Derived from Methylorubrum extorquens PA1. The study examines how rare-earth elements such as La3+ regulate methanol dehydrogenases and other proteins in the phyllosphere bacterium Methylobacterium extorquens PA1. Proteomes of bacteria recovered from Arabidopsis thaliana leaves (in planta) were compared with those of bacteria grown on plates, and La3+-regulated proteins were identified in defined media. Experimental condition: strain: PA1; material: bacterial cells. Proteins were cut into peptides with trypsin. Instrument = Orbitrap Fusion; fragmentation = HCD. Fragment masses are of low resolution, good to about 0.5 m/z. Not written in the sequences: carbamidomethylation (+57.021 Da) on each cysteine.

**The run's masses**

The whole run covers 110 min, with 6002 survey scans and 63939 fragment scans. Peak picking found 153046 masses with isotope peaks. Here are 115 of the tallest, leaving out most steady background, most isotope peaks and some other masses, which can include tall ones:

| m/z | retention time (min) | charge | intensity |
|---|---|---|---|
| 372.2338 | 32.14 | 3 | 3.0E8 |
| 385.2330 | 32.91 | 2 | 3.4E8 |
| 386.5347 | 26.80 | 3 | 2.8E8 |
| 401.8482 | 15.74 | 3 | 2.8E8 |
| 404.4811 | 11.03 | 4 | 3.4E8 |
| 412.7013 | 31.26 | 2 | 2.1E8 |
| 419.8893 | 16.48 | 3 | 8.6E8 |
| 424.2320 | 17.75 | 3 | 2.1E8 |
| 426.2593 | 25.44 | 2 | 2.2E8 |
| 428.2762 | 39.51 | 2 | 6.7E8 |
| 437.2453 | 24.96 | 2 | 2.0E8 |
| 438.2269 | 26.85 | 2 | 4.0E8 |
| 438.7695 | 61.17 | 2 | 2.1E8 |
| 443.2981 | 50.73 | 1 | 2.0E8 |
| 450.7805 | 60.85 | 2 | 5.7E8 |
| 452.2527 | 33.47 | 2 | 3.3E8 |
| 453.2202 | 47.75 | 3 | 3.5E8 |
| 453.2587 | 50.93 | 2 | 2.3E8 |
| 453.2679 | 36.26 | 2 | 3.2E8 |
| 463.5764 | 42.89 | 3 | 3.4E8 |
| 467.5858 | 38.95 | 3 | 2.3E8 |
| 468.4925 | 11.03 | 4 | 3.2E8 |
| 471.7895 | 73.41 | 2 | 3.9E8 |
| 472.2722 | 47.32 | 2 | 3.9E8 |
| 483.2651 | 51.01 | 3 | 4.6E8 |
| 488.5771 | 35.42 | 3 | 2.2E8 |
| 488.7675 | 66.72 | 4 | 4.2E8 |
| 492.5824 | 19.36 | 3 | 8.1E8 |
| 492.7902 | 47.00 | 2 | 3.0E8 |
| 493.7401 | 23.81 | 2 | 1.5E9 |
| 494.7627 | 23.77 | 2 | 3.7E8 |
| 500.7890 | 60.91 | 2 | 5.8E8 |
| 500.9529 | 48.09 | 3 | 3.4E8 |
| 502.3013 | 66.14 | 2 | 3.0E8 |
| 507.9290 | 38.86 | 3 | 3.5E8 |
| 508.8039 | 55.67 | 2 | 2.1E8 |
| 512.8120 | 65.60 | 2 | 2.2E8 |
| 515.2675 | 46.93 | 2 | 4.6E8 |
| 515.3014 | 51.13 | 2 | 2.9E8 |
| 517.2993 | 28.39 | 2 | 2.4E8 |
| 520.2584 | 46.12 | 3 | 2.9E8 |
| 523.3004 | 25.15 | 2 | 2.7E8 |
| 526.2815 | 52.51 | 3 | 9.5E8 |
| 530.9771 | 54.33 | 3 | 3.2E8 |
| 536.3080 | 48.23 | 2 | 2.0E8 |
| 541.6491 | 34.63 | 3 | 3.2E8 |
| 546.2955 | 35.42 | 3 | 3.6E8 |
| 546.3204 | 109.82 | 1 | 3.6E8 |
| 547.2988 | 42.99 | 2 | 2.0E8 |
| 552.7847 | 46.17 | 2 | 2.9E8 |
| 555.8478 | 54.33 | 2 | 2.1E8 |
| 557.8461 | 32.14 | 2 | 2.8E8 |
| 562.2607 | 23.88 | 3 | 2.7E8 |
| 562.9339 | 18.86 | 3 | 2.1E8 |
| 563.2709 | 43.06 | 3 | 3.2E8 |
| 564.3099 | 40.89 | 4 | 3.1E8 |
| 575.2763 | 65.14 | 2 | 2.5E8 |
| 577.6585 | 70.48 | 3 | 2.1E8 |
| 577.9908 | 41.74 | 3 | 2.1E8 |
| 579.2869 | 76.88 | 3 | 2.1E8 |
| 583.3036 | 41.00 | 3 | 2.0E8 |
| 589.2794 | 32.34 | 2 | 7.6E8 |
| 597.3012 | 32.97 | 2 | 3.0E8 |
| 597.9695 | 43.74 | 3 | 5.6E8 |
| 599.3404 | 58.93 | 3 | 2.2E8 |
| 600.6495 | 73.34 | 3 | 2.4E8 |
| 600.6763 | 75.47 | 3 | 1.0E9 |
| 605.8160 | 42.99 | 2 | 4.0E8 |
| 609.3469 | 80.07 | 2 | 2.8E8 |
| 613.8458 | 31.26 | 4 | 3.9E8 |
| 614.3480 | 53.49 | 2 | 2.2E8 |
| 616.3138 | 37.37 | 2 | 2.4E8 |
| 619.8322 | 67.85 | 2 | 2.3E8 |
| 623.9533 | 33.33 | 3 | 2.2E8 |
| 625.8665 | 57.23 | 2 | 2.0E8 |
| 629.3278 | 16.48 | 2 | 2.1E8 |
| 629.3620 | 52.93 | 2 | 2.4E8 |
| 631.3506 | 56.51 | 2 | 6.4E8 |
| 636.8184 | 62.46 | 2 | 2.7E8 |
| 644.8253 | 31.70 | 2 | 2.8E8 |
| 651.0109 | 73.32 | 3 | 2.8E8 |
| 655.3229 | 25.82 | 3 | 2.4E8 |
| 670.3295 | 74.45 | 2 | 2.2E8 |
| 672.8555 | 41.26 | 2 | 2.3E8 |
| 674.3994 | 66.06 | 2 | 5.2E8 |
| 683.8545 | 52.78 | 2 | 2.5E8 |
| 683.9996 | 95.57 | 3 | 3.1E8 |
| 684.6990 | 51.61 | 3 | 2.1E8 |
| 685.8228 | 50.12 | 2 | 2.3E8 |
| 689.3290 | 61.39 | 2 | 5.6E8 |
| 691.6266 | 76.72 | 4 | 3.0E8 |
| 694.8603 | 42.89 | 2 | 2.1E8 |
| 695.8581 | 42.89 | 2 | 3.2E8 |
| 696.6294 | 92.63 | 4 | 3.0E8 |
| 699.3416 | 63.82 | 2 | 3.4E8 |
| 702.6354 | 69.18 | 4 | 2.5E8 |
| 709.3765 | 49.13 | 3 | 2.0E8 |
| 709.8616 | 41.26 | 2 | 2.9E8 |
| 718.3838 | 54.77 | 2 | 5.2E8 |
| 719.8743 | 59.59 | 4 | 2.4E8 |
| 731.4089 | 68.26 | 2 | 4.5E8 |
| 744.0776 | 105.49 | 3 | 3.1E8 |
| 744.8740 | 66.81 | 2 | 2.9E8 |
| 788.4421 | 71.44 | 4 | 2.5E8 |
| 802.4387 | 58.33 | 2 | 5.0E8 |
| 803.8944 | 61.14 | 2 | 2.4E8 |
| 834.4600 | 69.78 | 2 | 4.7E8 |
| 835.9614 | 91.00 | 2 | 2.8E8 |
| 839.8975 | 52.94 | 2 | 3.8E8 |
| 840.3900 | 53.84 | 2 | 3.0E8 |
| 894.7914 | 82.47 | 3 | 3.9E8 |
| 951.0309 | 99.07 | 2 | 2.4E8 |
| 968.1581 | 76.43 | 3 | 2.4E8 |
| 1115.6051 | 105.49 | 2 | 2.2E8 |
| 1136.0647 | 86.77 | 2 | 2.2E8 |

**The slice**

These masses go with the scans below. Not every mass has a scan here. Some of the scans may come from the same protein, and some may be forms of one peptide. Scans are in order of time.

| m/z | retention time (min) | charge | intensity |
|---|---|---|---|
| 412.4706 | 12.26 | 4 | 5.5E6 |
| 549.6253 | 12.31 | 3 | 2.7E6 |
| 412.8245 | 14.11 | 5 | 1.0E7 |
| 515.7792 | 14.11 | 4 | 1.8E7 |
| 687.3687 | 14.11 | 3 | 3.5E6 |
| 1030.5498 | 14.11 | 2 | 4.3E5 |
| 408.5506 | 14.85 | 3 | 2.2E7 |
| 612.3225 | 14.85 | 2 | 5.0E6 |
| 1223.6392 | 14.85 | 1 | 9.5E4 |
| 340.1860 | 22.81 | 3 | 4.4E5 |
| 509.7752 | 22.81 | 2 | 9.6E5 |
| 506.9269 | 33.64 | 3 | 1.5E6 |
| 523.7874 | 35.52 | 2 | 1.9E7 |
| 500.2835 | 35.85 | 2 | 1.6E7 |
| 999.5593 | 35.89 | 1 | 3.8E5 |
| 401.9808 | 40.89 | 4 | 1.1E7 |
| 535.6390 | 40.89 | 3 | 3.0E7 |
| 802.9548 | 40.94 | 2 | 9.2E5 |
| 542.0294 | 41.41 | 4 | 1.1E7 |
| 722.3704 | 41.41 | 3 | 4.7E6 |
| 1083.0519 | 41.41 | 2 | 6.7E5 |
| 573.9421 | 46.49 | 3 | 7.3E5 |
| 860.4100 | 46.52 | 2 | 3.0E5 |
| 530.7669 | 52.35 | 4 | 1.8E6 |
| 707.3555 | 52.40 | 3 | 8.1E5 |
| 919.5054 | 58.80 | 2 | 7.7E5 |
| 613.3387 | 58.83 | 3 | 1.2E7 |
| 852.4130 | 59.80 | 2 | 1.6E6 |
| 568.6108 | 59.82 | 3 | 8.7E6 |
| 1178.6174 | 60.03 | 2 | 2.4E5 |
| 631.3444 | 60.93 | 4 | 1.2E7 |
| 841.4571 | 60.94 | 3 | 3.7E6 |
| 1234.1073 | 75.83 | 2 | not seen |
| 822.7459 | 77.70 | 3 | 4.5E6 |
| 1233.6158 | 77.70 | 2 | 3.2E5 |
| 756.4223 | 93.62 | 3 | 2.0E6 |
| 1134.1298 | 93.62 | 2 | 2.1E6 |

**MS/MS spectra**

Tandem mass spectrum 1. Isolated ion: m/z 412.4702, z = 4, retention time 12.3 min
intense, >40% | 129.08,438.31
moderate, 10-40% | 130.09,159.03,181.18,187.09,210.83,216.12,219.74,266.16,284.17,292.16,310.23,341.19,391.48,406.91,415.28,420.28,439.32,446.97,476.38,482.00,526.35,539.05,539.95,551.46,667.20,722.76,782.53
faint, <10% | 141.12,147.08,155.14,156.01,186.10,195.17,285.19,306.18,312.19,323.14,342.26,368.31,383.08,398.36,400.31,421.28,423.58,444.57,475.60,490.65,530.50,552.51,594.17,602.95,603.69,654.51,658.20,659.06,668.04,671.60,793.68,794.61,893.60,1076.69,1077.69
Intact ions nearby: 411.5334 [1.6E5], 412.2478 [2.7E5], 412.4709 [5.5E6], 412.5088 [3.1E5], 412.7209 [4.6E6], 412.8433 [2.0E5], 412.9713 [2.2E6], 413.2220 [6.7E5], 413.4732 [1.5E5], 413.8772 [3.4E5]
Sequence: VSQGAKPGEGGQLPGHK
Chance of being right: 99%
From: Glutamate synthase [NADPH] large chain (BK022_15095, A0A1S1P404, Methylorubrum extorquens)
Peak labels: 438.31: y4+; 129.08: y1-H2O+; 159.03: a2+; 439.32: y4+ M+1; 539.05: y11++; 284.17: y2+; 667.20: y14++; 187.09: b2+; 219.74: y4++; 341.19: y3+; 551.46: y5+; 415.28: a5+; 266.16: y2-H2O+; 1076.69: y11+; 552.51: y5+ M+1; 147.08: y1+; 323.14: y3-H2O+; 602.95: y12++

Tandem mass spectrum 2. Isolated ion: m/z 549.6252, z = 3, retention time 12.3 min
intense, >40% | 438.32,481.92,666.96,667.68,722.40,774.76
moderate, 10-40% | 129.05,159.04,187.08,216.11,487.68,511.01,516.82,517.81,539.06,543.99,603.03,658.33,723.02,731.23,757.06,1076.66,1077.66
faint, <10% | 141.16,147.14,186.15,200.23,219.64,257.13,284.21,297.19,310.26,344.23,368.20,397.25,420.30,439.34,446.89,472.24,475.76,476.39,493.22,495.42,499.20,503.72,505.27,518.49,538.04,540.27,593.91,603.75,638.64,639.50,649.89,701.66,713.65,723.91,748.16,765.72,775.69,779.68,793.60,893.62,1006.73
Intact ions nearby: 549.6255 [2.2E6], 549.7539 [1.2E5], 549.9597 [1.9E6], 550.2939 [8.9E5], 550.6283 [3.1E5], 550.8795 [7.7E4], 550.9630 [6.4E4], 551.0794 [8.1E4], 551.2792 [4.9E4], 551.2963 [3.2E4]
Same neutral mass as scan 1, at another charge and at about the same time. The peaks in common include that scan's y1+, y2+, y4+, y4++, y11+, y11++, y12++ and y14++.
Sequence: VSQGAKPGEGGQLPGHK
Chance of being right: 99%
From: Glutamate synthase [NADPH] large chain (BK022_15095, A0A1S1P404, Methylorubrum extorquens)
Peak labels: 774.76: y16++; 666.96: y14++; 438.32: y4+; 1076.66: y11+; 731.23: y15++; 129.05: y1-H2O+; 516.82: y16+++; 159.04: a2+; 539.06: y11++; 187.08: b2+; 658.33: y14-H2O++ or y14-NH3++; 603.03: y12++; 1077.66: y11+ M+1; 487.68: y15+++; 543.99: prec-H2O+++; 475.76: b11-H2O++; 638.64: y13++; 439.34: y4+ M+1; 397.25: y8++; 297.19: b3-H2O+; 793.60: y8+; 284.21: y2+; 147.14: y1+; 219.64: y4++

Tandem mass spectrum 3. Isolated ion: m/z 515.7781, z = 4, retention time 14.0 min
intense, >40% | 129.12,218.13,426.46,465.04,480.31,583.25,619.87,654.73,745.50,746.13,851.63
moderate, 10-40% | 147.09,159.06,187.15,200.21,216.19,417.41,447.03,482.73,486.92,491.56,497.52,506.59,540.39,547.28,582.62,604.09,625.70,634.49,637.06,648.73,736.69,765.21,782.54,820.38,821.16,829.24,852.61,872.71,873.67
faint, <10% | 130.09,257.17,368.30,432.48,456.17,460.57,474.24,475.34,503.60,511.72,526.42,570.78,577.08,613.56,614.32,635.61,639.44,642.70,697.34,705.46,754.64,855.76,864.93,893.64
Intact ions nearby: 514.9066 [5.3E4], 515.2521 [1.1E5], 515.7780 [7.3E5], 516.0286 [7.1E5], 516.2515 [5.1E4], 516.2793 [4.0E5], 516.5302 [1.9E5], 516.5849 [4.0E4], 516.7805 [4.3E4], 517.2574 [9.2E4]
Against scan 2, the neutral mass is about 413.23 Da heavier. Recurring here: that scan's b2+ and y1+. Moved by the same mass, divided by the ion's charge: that scan's y2+ to 697.34 (y6+ here), y4+ to 851.63 (y8+ here), y4++ to 426.46 (y8++ here), y8++ to 604.09 (y12++ here), y11++ to 745.50 (y15++ here).
Sequence: VSQGAKPGEGGQLPGHKVDAK
Chance of being right: 99%
From: Glutamate synthase [NADPH] large chain (BK022_15095, A0A1S1P404, Methylorubrum extorquens)
Peak labels: 654.73: y20+++; 218.13: y2+; 129.12: y1-H2O+; 426.46: y8++; 851.63: y8+; 745.50: y15++; 465.04: y14+++; 159.06: a2+; 547.28: y10++; 187.15: b2+; 625.70: y19+++; 852.61: y8+ M+1; 604.09: y12++; 497.52: y15+++; 200.21: y2-H2O+; 147.09: y1+; 697.34: y6+; 754.64: y7+; 456.17: b10++

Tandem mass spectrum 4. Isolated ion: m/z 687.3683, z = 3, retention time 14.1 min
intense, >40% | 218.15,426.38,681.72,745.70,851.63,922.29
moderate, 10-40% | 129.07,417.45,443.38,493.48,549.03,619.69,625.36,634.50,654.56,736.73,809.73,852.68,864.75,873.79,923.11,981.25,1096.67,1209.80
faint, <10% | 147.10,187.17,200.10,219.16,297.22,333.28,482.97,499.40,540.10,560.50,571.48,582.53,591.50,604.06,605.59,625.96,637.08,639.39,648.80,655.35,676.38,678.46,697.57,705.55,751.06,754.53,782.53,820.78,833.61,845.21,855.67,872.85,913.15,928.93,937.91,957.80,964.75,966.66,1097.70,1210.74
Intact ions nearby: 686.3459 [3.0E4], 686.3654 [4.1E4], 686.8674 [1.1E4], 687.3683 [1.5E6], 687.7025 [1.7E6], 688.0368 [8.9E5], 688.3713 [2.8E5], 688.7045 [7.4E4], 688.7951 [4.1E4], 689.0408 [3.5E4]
Same neutral mass as scan 3, in a different charge state and at about the same time. The peaks in common include that scan's b2+, y1+, y2+, y6+, y7+, y8+, y12++ and y15++.
Sequence: VSQGAKPGEGGQLPGHKVDAK
Chance of being right: 99%
From: Glutamate synthase [NADPH] large chain (BK022_15095, A0A1S1P404, Methylorubrum extorquens)
Peak labels: 922.29: b19++; 851.63: y8+; 426.38: y8++ or b5-NH3+; 745.70: y15++; 218.15: y2+; 681.72: prec-H2O+++; 873.79: y18++; 549.03: b12++; 1096.67: b12+; 852.68: y8+ M+1; 864.75: b18++ or y18-H2O++; 809.73: y16++; 1209.80: b13+; 736.73: y15-H2O++; 981.25: y20++; 443.38: b5+; 147.10: y1+; 697.57: y6+; 540.10: b12-H2O++ or y16+++; 833.61: y8-H2O+; 297.22: b3-H2O+; 957.80: b20++; 1097.70: b12+ M+1; 604.06: y12++; 482.97: y9++; 571.48: b6+; 560.50: y5+; 964.75: y9+; 754.53: y7+; 913.15: b19-H2O++; 751.06: b16++; 187.17: b2+; 605.59: b13++; 333.28: y3+; 1210.74: b13+ M+1; 855.67: b18-H2O++; 845.21: y17++; 937.91: y19++

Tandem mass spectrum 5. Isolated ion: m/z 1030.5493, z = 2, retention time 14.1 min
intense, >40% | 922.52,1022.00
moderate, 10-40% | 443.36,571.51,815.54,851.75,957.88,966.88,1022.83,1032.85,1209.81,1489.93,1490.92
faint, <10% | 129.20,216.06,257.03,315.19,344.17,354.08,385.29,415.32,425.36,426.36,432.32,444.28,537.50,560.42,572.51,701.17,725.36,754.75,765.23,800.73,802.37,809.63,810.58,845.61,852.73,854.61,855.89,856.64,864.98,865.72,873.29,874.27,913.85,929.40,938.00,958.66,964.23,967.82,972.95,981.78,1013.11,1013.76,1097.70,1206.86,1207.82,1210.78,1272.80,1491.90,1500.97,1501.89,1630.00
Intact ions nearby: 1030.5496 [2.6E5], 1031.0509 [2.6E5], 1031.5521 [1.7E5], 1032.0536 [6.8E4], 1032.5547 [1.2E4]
Same neutral mass as scan 4, at another charge and at about the same time. The peaks in common include that scan's b5+, b6+, b13+, b20++, y5+, y7+, y8+ and y16++.
Sequence: VSQGAKPGEGGQLPGHKVDAK
Chance of being right: 99%
From: Glutamate synthase [NADPH] large chain (BK022_15095, A0A1S1P404, Methylorubrum extorquens)
Peak labels: 1022.00: prec-H2O++; 1489.93: y15+; 957.88: b20++; 1490.92: y15+ M+1; 851.75: y8+; 443.36: b5+; 1209.81: b13+; 571.51: b6+; 432.32: y4+; 1210.78: b13+ M+1; 560.42: y5+; 852.73: y8+ M+1; 425.36: b5-H2O+; 809.63: y16++; 129.20: y1-H2O+; 1206.86: y12+; 1207.82: y12+ M+1; 854.61: b9+; 572.51: b6+ M+1; 444.28: b5+ M+1; 754.75: y7+; 725.36: b8+; 1500.97: b16+

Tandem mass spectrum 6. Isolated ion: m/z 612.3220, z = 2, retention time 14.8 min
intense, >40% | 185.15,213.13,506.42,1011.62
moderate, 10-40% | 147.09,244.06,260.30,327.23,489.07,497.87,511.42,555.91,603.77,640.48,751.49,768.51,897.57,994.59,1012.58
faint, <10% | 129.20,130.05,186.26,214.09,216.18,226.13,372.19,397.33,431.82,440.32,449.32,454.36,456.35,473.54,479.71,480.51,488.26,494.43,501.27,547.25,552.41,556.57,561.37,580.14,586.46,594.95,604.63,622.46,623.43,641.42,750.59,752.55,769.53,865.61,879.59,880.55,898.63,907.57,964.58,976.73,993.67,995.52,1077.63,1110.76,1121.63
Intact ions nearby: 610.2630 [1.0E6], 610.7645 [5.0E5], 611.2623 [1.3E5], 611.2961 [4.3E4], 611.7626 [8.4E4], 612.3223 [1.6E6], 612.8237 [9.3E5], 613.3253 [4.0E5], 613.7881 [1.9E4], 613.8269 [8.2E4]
Sequence: LVNEQENHLK
Chance of being right: 99%
From: Glutamate synthase [NADPH] large chain (BK022_15095, A0A1S1P404, Methylorubrum extorquens)
Peak labels: 185.15: a2+; 506.42: y8++; 1011.62: y8+; 213.13: b2+; 768.51: y6+; 555.91: y9++; 897.57: y7+; 640.48: y5+; 994.59: y8-NH3+; 511.42: y4+; 751.49: y6-NH3+; 1012.58: y8+ M+1; 327.23: b3+; 260.30: y2+; 147.09: y1+; 440.32: y7-H2O++; 752.55: y6-NH3+ M+1; 397.33: y3+; 964.58: b8+; 879.59: y7-H2O+; 456.35: b4+; 449.32: y7++; 129.20: y1-H2O+; 622.46: y5-H2O+; 641.42: y5+ M+1; 1077.63: b9+; 995.52: y8-NH3+ M+1; 769.53: y6+ M+1; 1110.76: y9+; 494.43: y4-NH3+; 898.63: y7+ M+1

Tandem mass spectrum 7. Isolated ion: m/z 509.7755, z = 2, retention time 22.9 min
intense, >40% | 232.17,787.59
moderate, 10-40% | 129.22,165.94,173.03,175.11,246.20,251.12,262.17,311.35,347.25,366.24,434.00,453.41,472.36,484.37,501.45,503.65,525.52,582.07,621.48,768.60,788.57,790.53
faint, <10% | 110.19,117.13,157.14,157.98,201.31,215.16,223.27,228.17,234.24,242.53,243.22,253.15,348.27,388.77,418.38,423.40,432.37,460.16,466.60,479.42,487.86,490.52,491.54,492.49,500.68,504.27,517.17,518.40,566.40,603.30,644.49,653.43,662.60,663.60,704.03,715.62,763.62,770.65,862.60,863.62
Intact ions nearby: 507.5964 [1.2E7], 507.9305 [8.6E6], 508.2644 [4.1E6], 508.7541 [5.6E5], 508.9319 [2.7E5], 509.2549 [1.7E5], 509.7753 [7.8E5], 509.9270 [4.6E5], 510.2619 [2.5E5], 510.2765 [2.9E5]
Sequence: RFITGPDGR
Chance of being right: 99%
From: Glutamate synthase [NADPH] large chain (BK022_15095, A0A1S1P404, Methylorubrum extorquens)
Peak labels: 232.17: y2+; 787.59: b7+; 175.11: y1+; 347.25: y3+; 129.22: a1+; 788.57: b7+ M+1; 484.37: y5-NH3+; 215.16: y2-NH3+; 157.14: y1-H2O+; 862.60: y8+; 715.62: y7+; 644.49: a6+; 863.62: y8+ M+1

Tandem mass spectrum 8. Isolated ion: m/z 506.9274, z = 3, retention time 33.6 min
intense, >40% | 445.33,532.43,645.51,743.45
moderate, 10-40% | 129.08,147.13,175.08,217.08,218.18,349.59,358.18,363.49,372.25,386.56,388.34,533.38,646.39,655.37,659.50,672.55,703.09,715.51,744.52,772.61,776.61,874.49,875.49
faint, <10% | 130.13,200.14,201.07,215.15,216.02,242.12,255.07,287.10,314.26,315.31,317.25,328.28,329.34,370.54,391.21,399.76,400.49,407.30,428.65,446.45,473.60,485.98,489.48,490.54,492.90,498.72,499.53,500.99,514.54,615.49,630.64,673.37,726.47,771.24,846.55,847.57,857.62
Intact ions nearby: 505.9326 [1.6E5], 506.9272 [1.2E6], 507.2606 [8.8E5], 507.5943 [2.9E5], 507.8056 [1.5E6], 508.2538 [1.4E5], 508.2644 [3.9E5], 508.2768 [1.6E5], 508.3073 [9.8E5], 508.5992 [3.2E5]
Sequence: NSDRAAGAMLSGAVAK
Chance of being right: 99%
From: Glutamate synthase [NADPH] large chain (BK022_15095, A0A1S1P404, Methylorubrum extorquens)
Peak labels: 532.43: y6+; 645.51: y7+; 743.45: b8+; 445.33: y5+; 874.49: b9+; 218.18: y2+; 744.52: b8+ M+1; 646.39: y7+ M+1; 659.50: y14++; 703.09: y15++; 672.55: b7+; 533.38: y6+ M+1; 363.49: b8-H2O++; 776.61: y8+; 875.49: b9+ M+1; 147.13: y1+; 388.34: y4+; 655.37: b7-NH3+; 372.25: b8++; 673.37: b7+ M+1; 317.25: b3+ or y3+; 847.57: y9+; 615.49: b6+; 446.45: y5+ M+1

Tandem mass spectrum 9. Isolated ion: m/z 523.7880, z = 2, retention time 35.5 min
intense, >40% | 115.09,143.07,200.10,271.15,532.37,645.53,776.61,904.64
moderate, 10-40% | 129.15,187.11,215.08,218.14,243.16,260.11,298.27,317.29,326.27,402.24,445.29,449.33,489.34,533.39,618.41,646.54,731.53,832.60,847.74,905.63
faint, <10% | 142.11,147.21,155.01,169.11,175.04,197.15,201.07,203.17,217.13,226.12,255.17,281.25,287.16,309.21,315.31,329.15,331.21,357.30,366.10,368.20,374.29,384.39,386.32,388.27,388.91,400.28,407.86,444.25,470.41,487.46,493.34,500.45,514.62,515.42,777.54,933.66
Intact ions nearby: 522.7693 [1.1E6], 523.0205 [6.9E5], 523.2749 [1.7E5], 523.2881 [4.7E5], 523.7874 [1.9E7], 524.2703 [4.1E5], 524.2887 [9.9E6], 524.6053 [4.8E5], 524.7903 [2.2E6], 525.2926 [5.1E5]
Compared with scan 8, this peptide measures about 472.20 Da lighter. Recurring here: scan 8's y1+, y2+, y4+, y5+, y6+, y7+, y8+ and y9+. Shifted by that mass: that scan's b6+ to 143.07 (b2+ here), b7+ to 200.10 (b3+ here), b8+ to 271.15 (b4+ here), b9+ to 402.24 (b5+ here).
Sequence: AAGAMLSGAVAK
Chance of being right: 99%
From: Glutamate synthase [NADPH] large chain (BK022_15095, A0A1S1P404, Methylorubrum extorquens)
Peak labels: 645.53: y7+; 532.37: y6+; 776.61: y8+; 200.10: b3+; 904.64: y10+; 143.07: b2+; 115.09: a2+; 271.15: b4+; 243.16: a4+; 445.29: y5+; 218.14: y2+; 402.24: b5+; 847.74: y9+; 646.54: y7+ M+1; 533.39: y6+ M+1; 905.63: y10+ M+1; 317.29: y3+; 129.15: y1-H2O+; 777.54: y8+ M+1; 388.91: y8++; 147.21: y1+; 374.29: a5+; 384.39: b5-H2O+; 388.27: y4+

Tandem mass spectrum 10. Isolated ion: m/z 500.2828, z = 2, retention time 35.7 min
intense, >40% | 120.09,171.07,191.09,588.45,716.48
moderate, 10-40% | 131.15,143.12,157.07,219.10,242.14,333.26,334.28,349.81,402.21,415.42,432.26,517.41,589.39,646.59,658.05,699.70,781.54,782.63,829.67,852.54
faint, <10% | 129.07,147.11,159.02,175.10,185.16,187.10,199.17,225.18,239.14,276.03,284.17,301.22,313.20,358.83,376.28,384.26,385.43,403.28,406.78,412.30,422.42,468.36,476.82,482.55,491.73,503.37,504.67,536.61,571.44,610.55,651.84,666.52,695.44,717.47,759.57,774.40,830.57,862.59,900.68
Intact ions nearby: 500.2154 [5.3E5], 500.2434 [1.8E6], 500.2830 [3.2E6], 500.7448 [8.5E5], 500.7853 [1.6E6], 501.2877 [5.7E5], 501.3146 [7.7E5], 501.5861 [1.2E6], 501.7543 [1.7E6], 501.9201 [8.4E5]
Sequence: VALQADGGIR
Chance of being right: 99%
From: Glutamate synthase [NADPH] large chain (BK022_15095, A0A1S1P404, Methylorubrum extorquens)
Peak labels: 588.45: y6+; 171.07: b2+; 716.48: y7+; 402.21: y4+; 143.12: a2+; 517.41: y5+; 829.67: y8+; 415.42: y8++; 157.07: y1-H2O+; 589.39: y6+ M+1; 284.17: b3+; 830.57: y8+ M+1; 403.28: y4+ M+1; 358.83: y7++; 175.10: y1+; 900.68: y9+; 717.47: y7+ M+1; 385.43: y4-NH3+; 695.44: b8-NH3+; 412.30: b4+; 571.44: y6-NH3+

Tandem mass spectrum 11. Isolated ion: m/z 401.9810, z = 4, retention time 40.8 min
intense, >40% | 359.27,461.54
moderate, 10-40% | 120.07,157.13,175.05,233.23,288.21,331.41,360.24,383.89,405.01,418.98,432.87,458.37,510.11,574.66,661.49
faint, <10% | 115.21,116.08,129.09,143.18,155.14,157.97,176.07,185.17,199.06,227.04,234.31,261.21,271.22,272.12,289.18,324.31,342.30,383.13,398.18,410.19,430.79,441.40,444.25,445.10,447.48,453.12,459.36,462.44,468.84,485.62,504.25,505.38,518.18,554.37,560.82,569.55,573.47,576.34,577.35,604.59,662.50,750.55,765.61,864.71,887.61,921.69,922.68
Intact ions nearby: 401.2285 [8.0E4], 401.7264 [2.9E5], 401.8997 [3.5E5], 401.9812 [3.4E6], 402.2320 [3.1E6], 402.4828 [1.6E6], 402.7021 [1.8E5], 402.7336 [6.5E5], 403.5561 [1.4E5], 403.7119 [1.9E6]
Sequence: LFHRPNVGPEVAIR
Chance of being right: 99%
From: Glutamate synthase [NADPH] large chain (BK022_15095, A0A1S1P404, Methylorubrum extorquens)
Peak labels: 461.54: b8++; 359.27: y3+; 175.05: y1+; 288.21: y2+; 360.24: y3+ M+1; 458.37: y4+; 233.23: a2+; 157.13: y1-H2O+; 510.11: b9++; 432.87: b7++; 120.07: immonium F; 574.66: b10++; 271.22: y2-NH3+; 459.36: y4+ M+1; 921.69: b8+; 554.37: b4+; 261.21: b2+; 765.61: b6+; 398.18: b3+; 604.59: y11++

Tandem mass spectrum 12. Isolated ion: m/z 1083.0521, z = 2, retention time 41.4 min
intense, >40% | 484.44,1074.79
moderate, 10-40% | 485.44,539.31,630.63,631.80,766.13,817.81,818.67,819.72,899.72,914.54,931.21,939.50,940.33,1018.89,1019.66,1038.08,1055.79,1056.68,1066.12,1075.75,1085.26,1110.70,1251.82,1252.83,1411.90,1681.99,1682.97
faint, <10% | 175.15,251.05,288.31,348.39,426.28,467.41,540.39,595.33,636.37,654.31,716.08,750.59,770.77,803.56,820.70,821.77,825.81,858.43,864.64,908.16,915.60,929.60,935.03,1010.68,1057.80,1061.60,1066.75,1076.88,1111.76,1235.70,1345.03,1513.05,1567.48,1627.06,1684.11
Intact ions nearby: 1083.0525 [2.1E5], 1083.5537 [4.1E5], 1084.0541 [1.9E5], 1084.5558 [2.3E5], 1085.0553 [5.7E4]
Sequence: KCHLNTCPVGVATQDPVLR
Chance of being right: 99%
From: Glutamate synthase [NADPH] large chain (BK022_15095, A0A1S1P404, Methylorubrum extorquens)
Peak labels: 484.44: y4+; 485.44: y4+ M+1; 1251.82: y12+; 1682.97: b15+ M+1; 1252.83: y12+ M+1; 1681.99: b15+; 1055.79: y10+; 1411.90: y13+; 1110.70: b9+; 539.31: b4+; 899.72: y8+; 1056.68: y10+ M+1; 914.54: b7+; 175.15: y1+; 1111.76: b9+ M+1; 1627.06: y15+; 1513.05: y14+; 467.41: y4-NH3+; 636.37: b5-NH3+; 288.31: y2+; 426.28: b3+; 540.39: b4+ M+1; 915.60: b7+ M+1

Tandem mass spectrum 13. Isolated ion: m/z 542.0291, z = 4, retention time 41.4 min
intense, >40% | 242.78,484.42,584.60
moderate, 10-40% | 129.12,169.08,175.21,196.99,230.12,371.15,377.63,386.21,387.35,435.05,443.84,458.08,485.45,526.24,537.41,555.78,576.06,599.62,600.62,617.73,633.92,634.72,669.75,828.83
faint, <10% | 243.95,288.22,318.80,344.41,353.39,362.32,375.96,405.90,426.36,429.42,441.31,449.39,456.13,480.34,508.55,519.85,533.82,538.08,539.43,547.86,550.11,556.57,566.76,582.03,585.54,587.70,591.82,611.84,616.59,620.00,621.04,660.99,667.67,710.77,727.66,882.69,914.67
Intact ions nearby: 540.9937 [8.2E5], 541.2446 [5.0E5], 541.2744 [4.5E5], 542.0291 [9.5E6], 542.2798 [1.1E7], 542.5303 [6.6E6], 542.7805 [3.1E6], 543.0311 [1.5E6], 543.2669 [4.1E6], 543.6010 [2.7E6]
The same neutral mass as scan 12, in a different charge state and at about the same time. The peaks in common include scan 12's b3+, b4+, b7+, y1+, y2+ and y4+.
Sequence: KCHLNTCPVGVATQDPVLR
Chance of being right: 99%
From: Glutamate synthase [NADPH] large chain (BK022_15095, A0A1S1P404, Methylorubrum extorquens)
Peak labels: 484.42: y4+; 584.60: b10++; 242.78: y4++; 599.62: y5+; 458.08: b7++; 485.45: y4+ M+1; 633.92: b11++; 669.75: b12++; 175.21: y1+; 600.62: y5+ M+1; 371.15: b9+++; 828.83: y7+; 288.22: y2+; 539.43: b4+; 426.36: b3+; 727.66: y6+; 914.67: b7+; 882.69: y8-NH3+

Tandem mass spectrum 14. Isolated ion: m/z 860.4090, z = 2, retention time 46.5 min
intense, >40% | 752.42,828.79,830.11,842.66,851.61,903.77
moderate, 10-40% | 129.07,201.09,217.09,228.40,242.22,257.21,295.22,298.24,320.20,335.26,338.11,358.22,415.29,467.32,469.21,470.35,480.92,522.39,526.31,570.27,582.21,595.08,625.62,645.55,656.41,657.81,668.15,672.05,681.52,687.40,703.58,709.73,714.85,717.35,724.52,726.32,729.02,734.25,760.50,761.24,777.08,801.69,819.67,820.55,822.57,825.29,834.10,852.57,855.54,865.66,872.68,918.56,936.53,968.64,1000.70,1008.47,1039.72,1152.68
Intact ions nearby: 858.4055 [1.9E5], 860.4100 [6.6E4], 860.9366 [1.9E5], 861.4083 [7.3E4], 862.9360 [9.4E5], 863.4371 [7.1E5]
Sequence: EAHETLAIAM(+15.99)NSFGGR
Chance of being right: 99%
From: Glutamate synthase [NADPH] large chain (BK022_15095, A0A1S1P404, Methylorubrum extorquens)
Peak labels: 851.61: prec-H2O++; 752.42: b7+; 760.50: y14++; 320.20: b3-H2O+; 1039.72: y10+; 855.54: y8+; 1152.68: y11+; 338.11: b3+; 467.32: b4+; 681.52: b6+; 918.56: b9-H2O+; 865.66: b8+; 201.09: b2+; 936.53: b9+; 968.64: y9+; 724.52: a7+

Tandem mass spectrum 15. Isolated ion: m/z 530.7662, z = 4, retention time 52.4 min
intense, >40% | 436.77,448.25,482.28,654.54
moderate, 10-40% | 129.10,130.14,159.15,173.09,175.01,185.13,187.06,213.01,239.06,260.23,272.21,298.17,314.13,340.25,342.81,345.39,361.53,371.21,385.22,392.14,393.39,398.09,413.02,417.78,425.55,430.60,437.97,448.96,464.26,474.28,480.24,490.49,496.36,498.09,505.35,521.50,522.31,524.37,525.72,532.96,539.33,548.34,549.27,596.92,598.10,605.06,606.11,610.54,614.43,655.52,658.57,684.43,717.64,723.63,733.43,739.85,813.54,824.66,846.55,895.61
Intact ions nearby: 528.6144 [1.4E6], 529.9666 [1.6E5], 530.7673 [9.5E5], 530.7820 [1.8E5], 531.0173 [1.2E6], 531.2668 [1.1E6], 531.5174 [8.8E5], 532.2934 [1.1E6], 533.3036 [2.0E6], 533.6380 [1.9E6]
Sequence: GETHTWTPDTVATLQHAVR
Chance of being right: 99%
From: Glutamate synthase [NADPH] large chain (BK022_15095, A0A1S1P404, Methylorubrum extorquens)
Peak labels: 436.77: y12+++; 654.54: y12++; 448.25: y8++; 482.28: y4+; 548.34: y10++; 606.11: y11++; 498.09: y9++; 213.01: b4++; 610.54: y5+; 159.15: immonium W; 824.66: y7+; 413.02: y7++; 187.06: b2+; 260.23: a3+; 895.61: y8+; 813.54: b7+; 723.63: y6+; 175.01: y1+; 345.39: y3+

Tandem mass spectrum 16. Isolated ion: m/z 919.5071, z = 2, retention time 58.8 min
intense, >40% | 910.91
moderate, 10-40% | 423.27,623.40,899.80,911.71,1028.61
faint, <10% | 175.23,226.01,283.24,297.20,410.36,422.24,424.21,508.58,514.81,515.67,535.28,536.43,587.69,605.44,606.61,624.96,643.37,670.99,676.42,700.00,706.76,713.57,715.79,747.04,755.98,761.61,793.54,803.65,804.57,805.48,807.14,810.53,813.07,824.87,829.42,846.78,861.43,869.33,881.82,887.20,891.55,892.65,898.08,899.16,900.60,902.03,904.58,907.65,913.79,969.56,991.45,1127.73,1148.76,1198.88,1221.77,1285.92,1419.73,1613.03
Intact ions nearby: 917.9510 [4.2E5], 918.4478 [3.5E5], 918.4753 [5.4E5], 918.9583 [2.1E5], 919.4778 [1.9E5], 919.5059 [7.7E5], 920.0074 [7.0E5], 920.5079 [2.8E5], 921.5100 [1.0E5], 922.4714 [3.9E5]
Sequence: QPVDISAVEPASEIVKR
Chance of being right: 99%
From: Glutamate synthase [NADPH] large chain (BK022_15095, A0A1S1P404, Methylorubrum extorquens)
Peak labels: 910.91: prec-H2O++; 423.27: b4-NH3+; 899.80: y8+; 1028.61: y9+; 623.40: b6-NH3+; 1285.92: y12+; 1127.73: y10+; 536.43: b5-NH3+; 175.23: y1+; 1198.88: y11+; 807.14: y15++; 424.21: b4-NH3+ M+1; 713.57: y6-H2O+; 422.24: b4-H2O+; 297.20: a3+; 700.00: y13++; 900.60: y8+ M+1; 1613.03: y15+; 810.53: b8+; 793.54: b8-NH3+

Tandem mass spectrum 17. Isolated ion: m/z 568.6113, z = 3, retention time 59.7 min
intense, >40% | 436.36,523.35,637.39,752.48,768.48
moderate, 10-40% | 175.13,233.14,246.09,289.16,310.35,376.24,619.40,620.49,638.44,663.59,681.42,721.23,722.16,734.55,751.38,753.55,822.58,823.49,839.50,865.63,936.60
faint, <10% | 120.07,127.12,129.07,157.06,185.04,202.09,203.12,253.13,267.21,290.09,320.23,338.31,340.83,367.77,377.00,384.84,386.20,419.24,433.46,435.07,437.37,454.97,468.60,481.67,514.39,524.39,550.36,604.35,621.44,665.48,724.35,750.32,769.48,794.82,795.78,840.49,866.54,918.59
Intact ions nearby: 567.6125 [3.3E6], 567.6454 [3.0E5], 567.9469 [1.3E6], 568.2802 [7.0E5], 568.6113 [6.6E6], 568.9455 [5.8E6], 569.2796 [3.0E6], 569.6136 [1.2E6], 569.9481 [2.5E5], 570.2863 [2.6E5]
Against scan 14, this peptide measures about 15.99 Da lighter. Recurring here: scan 14's b3+, b6+, b8+ and b9+. Shifted by that mass: that scan's y8+ to 839.50.
Sequence: EAHETLAIAMNSFGGR
Chance of being right: 99%
From: Glutamate synthase [NADPH] large chain (BK022_15095, A0A1S1P404, Methylorubrum extorquens)
Peak labels: 637.39: y6+; 752.48: b7+ or y14++; 768.48: y7+; 523.35: y5+; 436.36: y4+; 839.50: y8+; 865.63: b8+; 638.44: y6+ M+1; 936.60: b9+; 289.16: y3+; 681.42: b6+; 751.38: y7-NH3+; 175.13: y1+; 619.40: y12++ or y6-H2O+; 433.46: b8++; 120.07: immonium F; 419.24: y4-NH3+; 524.39: y5+ M+1; 550.36: b5-H2O+; 769.48: y7+ M+1; 918.59: b9-H2O+; 338.31: b3+; 840.49: y8+ M+1; 866.54: b8+ M+1; 437.37: y4+ M+1; 384.84: y7++; 320.23: b3-H2O+

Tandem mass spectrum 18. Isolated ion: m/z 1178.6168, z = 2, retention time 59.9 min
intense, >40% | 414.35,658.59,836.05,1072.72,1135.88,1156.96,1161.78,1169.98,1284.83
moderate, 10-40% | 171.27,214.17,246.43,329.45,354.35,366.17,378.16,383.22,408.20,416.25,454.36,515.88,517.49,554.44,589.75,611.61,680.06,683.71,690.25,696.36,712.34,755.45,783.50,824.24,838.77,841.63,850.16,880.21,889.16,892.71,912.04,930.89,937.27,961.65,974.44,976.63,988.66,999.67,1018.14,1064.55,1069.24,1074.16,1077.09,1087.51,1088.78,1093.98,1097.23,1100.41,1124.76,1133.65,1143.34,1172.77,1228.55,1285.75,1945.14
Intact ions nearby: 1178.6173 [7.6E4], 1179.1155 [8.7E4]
Sequence: ARADHITISGFDGGTGAAPLTSIK
Chance of being right: 90%
From: Glutamate synthase [NADPH] large chain (BK022_15095, A0A1S1P404, Methylorubrum extorquens)
Peak labels: 414.35: b4+; 1169.98: prec-H2O++; 1072.72: y12+; 1284.83: b12+; 658.59: y6+; 1143.34: y23++; 850.16: b18++; 1285.75: b12+ M+1; 329.45: y3-H2O+

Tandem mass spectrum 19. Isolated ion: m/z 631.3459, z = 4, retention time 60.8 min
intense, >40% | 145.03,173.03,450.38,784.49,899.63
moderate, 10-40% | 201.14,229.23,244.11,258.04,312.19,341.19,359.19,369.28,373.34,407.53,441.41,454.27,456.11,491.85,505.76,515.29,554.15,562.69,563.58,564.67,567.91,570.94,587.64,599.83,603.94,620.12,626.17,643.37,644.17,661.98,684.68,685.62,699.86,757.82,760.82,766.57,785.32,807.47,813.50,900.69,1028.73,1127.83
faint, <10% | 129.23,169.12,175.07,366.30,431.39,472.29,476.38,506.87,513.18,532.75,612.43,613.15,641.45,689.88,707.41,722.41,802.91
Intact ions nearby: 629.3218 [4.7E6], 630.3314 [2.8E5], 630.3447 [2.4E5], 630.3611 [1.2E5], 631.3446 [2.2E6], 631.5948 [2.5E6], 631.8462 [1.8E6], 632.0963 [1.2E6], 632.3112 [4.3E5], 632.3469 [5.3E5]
Against scan 16, this peptide measures about 684.35 Da heavier. Recurring here: that scan's y1+, y8+, y9+, y10+ and y13++.
Sequence: TAADLGRQPVDISAVEPASEIVKR
Chance of being right: 99%
From: Glutamate synthase [NADPH] large chain (BK022_15095, A0A1S1P404, Methylorubrum extorquens)
Peak labels: 450.38: y8++; 899.63: y8+; 145.03: a2+; 784.49: y22+++; 173.03: b2+; 900.69: y8+ M+1; 757.82: y14++; 760.82: y21+++; 1028.73: y9+; 699.86: y13++; 643.37: y12++; 813.50: b8+; 244.11: b3+; 407.53: b8++; 685.62: b7+; 359.19: b4+; 515.29: y4+; 570.94: y16+++; 1127.83: y10+; 456.11: b9++; 684.68: y19+++; 454.27: b5-H2O+; 341.19: b4-H2O+; 366.30: y6++; 175.07: y1+; 722.41: y20+++; 472.29: b5+

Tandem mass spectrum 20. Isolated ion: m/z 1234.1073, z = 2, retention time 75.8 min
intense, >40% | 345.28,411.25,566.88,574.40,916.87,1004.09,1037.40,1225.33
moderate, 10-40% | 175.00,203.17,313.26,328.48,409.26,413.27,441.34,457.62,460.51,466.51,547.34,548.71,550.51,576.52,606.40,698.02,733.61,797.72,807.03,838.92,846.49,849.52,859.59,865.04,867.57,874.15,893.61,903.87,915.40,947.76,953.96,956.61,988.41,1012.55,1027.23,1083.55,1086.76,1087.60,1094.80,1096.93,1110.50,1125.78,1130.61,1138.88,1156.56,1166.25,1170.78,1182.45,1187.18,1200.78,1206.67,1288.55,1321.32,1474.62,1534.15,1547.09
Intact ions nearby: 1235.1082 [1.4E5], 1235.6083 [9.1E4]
Sequence: HAGGPWETGLAETQQTLVMN(+0.98)GLR
Chance of being right: 35%
From: Glutamate synthase [NADPH] large chain (BK022_15095, A0A1S1P404, Methylorubrum extorquens), if the peptide is right
Peak labels: 345.28: y3+; 1225.33: prec-H2O++; 893.61: b9+; 460.51: y4+; 1206.67: b12+; 606.40: b6+

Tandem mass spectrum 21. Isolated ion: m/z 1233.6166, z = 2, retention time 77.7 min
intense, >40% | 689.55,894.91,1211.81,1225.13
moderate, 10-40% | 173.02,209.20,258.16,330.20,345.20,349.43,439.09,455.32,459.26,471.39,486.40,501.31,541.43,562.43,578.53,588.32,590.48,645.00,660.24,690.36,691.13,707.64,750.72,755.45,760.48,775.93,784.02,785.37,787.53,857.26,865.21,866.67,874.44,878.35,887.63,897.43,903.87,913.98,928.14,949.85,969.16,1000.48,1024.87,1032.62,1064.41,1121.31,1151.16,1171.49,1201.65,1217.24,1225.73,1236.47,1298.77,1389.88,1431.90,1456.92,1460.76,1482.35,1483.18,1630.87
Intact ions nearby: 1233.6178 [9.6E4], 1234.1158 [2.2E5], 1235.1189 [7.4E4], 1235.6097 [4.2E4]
Sequence: HAGGPWETGLAETQQTLVMNGLR
Chance of being right: 99%
From: Glutamate synthase [NADPH] large chain (BK022_15095, A0A1S1P404, Methylorubrum extorquens)
Peak labels: 689.55: y6+; 1460.76: y13+; 209.20: b2+; 590.48: y5+; 690.36: y6+ M+1; 1630.87: y15+; 787.53: y14++; 588.32: b6-H2O+; 1389.88: y12+; 866.67: y16++; 345.20: y3+; 459.26: y4+

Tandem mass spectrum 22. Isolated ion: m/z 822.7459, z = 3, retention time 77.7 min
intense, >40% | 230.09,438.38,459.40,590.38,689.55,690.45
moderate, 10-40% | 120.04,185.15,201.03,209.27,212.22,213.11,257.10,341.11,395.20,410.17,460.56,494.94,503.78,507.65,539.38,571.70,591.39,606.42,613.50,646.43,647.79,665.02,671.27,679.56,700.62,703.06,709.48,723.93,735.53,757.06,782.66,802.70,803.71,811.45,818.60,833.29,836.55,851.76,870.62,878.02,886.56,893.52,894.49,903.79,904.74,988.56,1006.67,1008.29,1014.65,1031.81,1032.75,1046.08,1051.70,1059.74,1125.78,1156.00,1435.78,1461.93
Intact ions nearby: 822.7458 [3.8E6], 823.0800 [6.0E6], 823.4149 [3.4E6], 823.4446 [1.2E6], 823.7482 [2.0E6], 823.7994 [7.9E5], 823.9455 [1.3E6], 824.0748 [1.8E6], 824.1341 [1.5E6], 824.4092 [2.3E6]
The same neutral mass as scan 21, at another charge and at about the same time. Recurring here: that scan's b2+, y4+, y5+ and y6+.
Sequence: HAGGPWETGLAETQQTLVMNGLR
Chance of being right: 99%
From: Glutamate synthase [NADPH] large chain (BK022_15095, A0A1S1P404, Methylorubrum extorquens)
Peak labels: 590.38: y5+; 689.55: y6+; 459.40: y4+; 709.48: b14-H2O++; 893.52: b9+; 802.70: y7+; 886.56: y8-NH3+; 1031.81: y9+; 903.79: y8+; 539.38: b11++; 782.66: b15++; 735.53: b7+; 894.49: b9+ M+1; 1006.67: b10+; 606.42: b6+; 1059.74: b11-H2O+; 836.55: b8+; 818.60: b8-H2O+; 833.29: b16++; 1032.75: y9+ M+1; 460.56: y4+ M+1; 1014.65: y9-NH3+; 209.27: b2+; 591.39: y5+ M+1; 988.56: b10-H2O+; 1435.78: b14+

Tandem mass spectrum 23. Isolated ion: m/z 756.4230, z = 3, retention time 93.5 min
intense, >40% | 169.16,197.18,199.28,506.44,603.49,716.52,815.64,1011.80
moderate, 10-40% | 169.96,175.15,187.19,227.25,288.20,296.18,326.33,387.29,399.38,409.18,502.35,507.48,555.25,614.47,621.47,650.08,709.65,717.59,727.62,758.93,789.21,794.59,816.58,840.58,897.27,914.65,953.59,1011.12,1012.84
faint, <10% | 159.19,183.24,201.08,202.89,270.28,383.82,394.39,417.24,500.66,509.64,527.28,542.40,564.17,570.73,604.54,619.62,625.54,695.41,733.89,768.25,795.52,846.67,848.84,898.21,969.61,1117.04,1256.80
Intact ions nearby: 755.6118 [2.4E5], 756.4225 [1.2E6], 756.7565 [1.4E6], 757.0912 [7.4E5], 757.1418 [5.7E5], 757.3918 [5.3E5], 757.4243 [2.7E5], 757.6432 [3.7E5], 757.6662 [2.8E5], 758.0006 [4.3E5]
Sequence: LIAGAETAIETGEPVVLTDVIR
Chance of being right: 99%
From: Glutamate synthase [NADPH] large chain (BK022_15095, A0A1S1P404, Methylorubrum extorquens)
Peak labels: 506.44: y9++; 815.64: y7+; 1011.80: y9+; 603.49: y5+; 716.52: y6+; 199.28: a2+; 502.35: y4+; 727.62: b8+; 387.29: y3+; 816.58: y7+ M+1; 288.20: y2+; 227.25: b2+; 650.08: y12++; 914.65: y8+; 840.58: b9+; 1012.84: y9+ M+1; 555.25: b6+; 175.15: y1+; 604.54: y5+ M+1; 270.28: a3+ or y2-H2O+; 969.61: b10+; 1256.80: b13+

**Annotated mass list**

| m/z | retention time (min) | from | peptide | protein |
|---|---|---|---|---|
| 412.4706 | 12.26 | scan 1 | VSQGAKPGEGGQLPGHK | Glutamate synthase [NADPH] large chain (A0A1S1P404) |
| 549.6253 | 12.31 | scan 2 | VSQGAKPGEGGQLPGHK | Glutamate synthase [NADPH] large chain (A0A1S1P404) |
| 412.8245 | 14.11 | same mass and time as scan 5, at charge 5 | VSQGAKPGEGGQLPGHKVDAK | Glutamate synthase [NADPH] large chain (A0A1S1P404) |
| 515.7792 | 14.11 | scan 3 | VSQGAKPGEGGQLPGHKVDAK | Glutamate synthase [NADPH] large chain (A0A1S1P404) |
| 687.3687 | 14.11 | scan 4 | VSQGAKPGEGGQLPGHKVDAK | Glutamate synthase [NADPH] large chain (A0A1S1P404) |
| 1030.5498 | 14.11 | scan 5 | VSQGAKPGEGGQLPGHKVDAK | Glutamate synthase [NADPH] large chain (A0A1S1P404) |
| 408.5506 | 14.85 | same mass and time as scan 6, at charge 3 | LVNEQENHLK | Glutamate synthase [NADPH] large chain (A0A1S1P404) |
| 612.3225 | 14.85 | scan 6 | LVNEQENHLK | Glutamate synthase [NADPH] large chain (A0A1S1P404) |
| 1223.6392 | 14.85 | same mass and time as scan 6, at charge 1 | LVNEQENHLK | Glutamate synthase [NADPH] large chain (A0A1S1P404) |
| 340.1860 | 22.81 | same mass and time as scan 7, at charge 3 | RFITGPDGR | Glutamate synthase [NADPH] large chain (A0A1S1P404) |
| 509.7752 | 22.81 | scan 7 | RFITGPDGR | Glutamate synthase [NADPH] large chain (A0A1S1P404) |
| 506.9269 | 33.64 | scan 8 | NSDRAAGAMLSGAVAK | Glutamate synthase [NADPH] large chain (A0A1S1P404) |
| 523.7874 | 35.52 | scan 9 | AAGAMLSGAVAK | Glutamate synthase [NADPH] large chain (A0A1S1P404) |
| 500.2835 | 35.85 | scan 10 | VALQADGGIR | Glutamate synthase [NADPH] large chain (A0A1S1P404) |
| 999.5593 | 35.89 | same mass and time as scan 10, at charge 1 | VALQADGGIR | Glutamate synthase [NADPH] large chain (A0A1S1P404) |
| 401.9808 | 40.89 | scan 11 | LFHRPNVGPEVAIR | Glutamate synthase [NADPH] large chain (A0A1S1P404) |
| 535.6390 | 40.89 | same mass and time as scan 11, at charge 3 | LFHRPNVGPEVAIR | Glutamate synthase [NADPH] large chain (A0A1S1P404) |
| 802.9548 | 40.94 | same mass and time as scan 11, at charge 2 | LFHRPNVGPEVAIR | Glutamate synthase [NADPH] large chain (A0A1S1P404) |
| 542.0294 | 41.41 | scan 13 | KCHLNTCPVGVATQDPVLR | Glutamate synthase [NADPH] large chain (A0A1S1P404) |
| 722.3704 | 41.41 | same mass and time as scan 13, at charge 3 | KCHLNTCPVGVATQDPVLR | Glutamate synthase [NADPH] large chain (A0A1S1P404) |
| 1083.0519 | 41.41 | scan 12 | KCHLNTCPVGVATQDPVLR | Glutamate synthase [NADPH] large chain (A0A1S1P404) |
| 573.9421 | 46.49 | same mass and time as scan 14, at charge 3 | EAHETLAIAM(+15.99)NSFGGR | Glutamate synthase [NADPH] large chain (A0A1S1P404) |
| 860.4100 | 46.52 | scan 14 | EAHETLAIAM(+15.99)NSFGGR | Glutamate synthase [NADPH] large chain (A0A1S1P404) |
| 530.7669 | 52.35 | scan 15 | GETHTWTPDTVATLQHAVR | Glutamate synthase [NADPH] large chain (A0A1S1P404) |
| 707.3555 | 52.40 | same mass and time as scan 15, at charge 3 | GETHTWTPDTVATLQHAVR | Glutamate synthase [NADPH] large chain (A0A1S1P404) |
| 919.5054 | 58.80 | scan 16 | QPVDISAVEPASEIVKR | Glutamate synthase [NADPH] large chain (A0A1S1P404) |
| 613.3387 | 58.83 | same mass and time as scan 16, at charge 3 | QPVDISAVEPASEIVKR | Glutamate synthase [NADPH] large chain (A0A1S1P404) |
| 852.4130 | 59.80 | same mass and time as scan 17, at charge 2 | EAHETLAIAMNSFGGR | Glutamate synthase [NADPH] large chain (A0A1S1P404) |
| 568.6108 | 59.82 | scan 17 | EAHETLAIAMNSFGGR | Glutamate synthase [NADPH] large chain (A0A1S1P404) |
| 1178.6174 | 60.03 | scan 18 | ARADHITISGFDGGTGAAPLTSIK | Glutamate synthase [NADPH] large chain (A0A1S1P404) |
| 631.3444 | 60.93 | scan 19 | TAADLGRQPVDISAVEPASEIVKR | Glutamate synthase [NADPH] large chain (A0A1S1P404) |
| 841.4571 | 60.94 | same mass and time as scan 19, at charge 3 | TAADLGRQPVDISAVEPASEIVKR | Glutamate synthase [NADPH] large chain (A0A1S1P404) |
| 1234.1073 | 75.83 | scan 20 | HAGGPWETGLAETQQTLVMN(+0.98)GLR (only a guess) | Glutamate synthase [NADPH] large chain (A0A1S1P404), if the peptide is right |
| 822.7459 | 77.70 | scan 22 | HAGGPWETGLAETQQTLVMNGLR | Glutamate synthase [NADPH] large chain (A0A1S1P404) |
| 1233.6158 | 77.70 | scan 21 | HAGGPWETGLAETQQTLVMNGLR | Glutamate synthase [NADPH] large chain (A0A1S1P404) |
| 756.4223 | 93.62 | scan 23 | LIAGAETAIETGEPVVLTDVIR | Glutamate synthase [NADPH] large chain (A0A1S1P404) |
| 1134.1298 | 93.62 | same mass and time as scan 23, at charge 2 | LIAGAETAIETGEPVVLTDVIR | Glutamate synthase [NADPH] large chain (A0A1S1P404) |

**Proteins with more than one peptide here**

- Scans 1, 2, 3, 4, 5, 6, 7, 8, 9, 10, 11, 12, 13, 14, 15, 16, 17, 18, 19, 21, 22 and 23: 16 peptides of Glutamate synthase [NADPH] large chain (BK022_15095, A0A1S1P404, Methylorubrum extorquens). These scans cover residues 843-861, 874-883, 893-916, 930-945, 957-965, 996-1016, 1080-1126, 1129-1138, 1171-1189, 1251-1264 and 1281-1318 of its 1572 residues. Scan 20 may belong here too.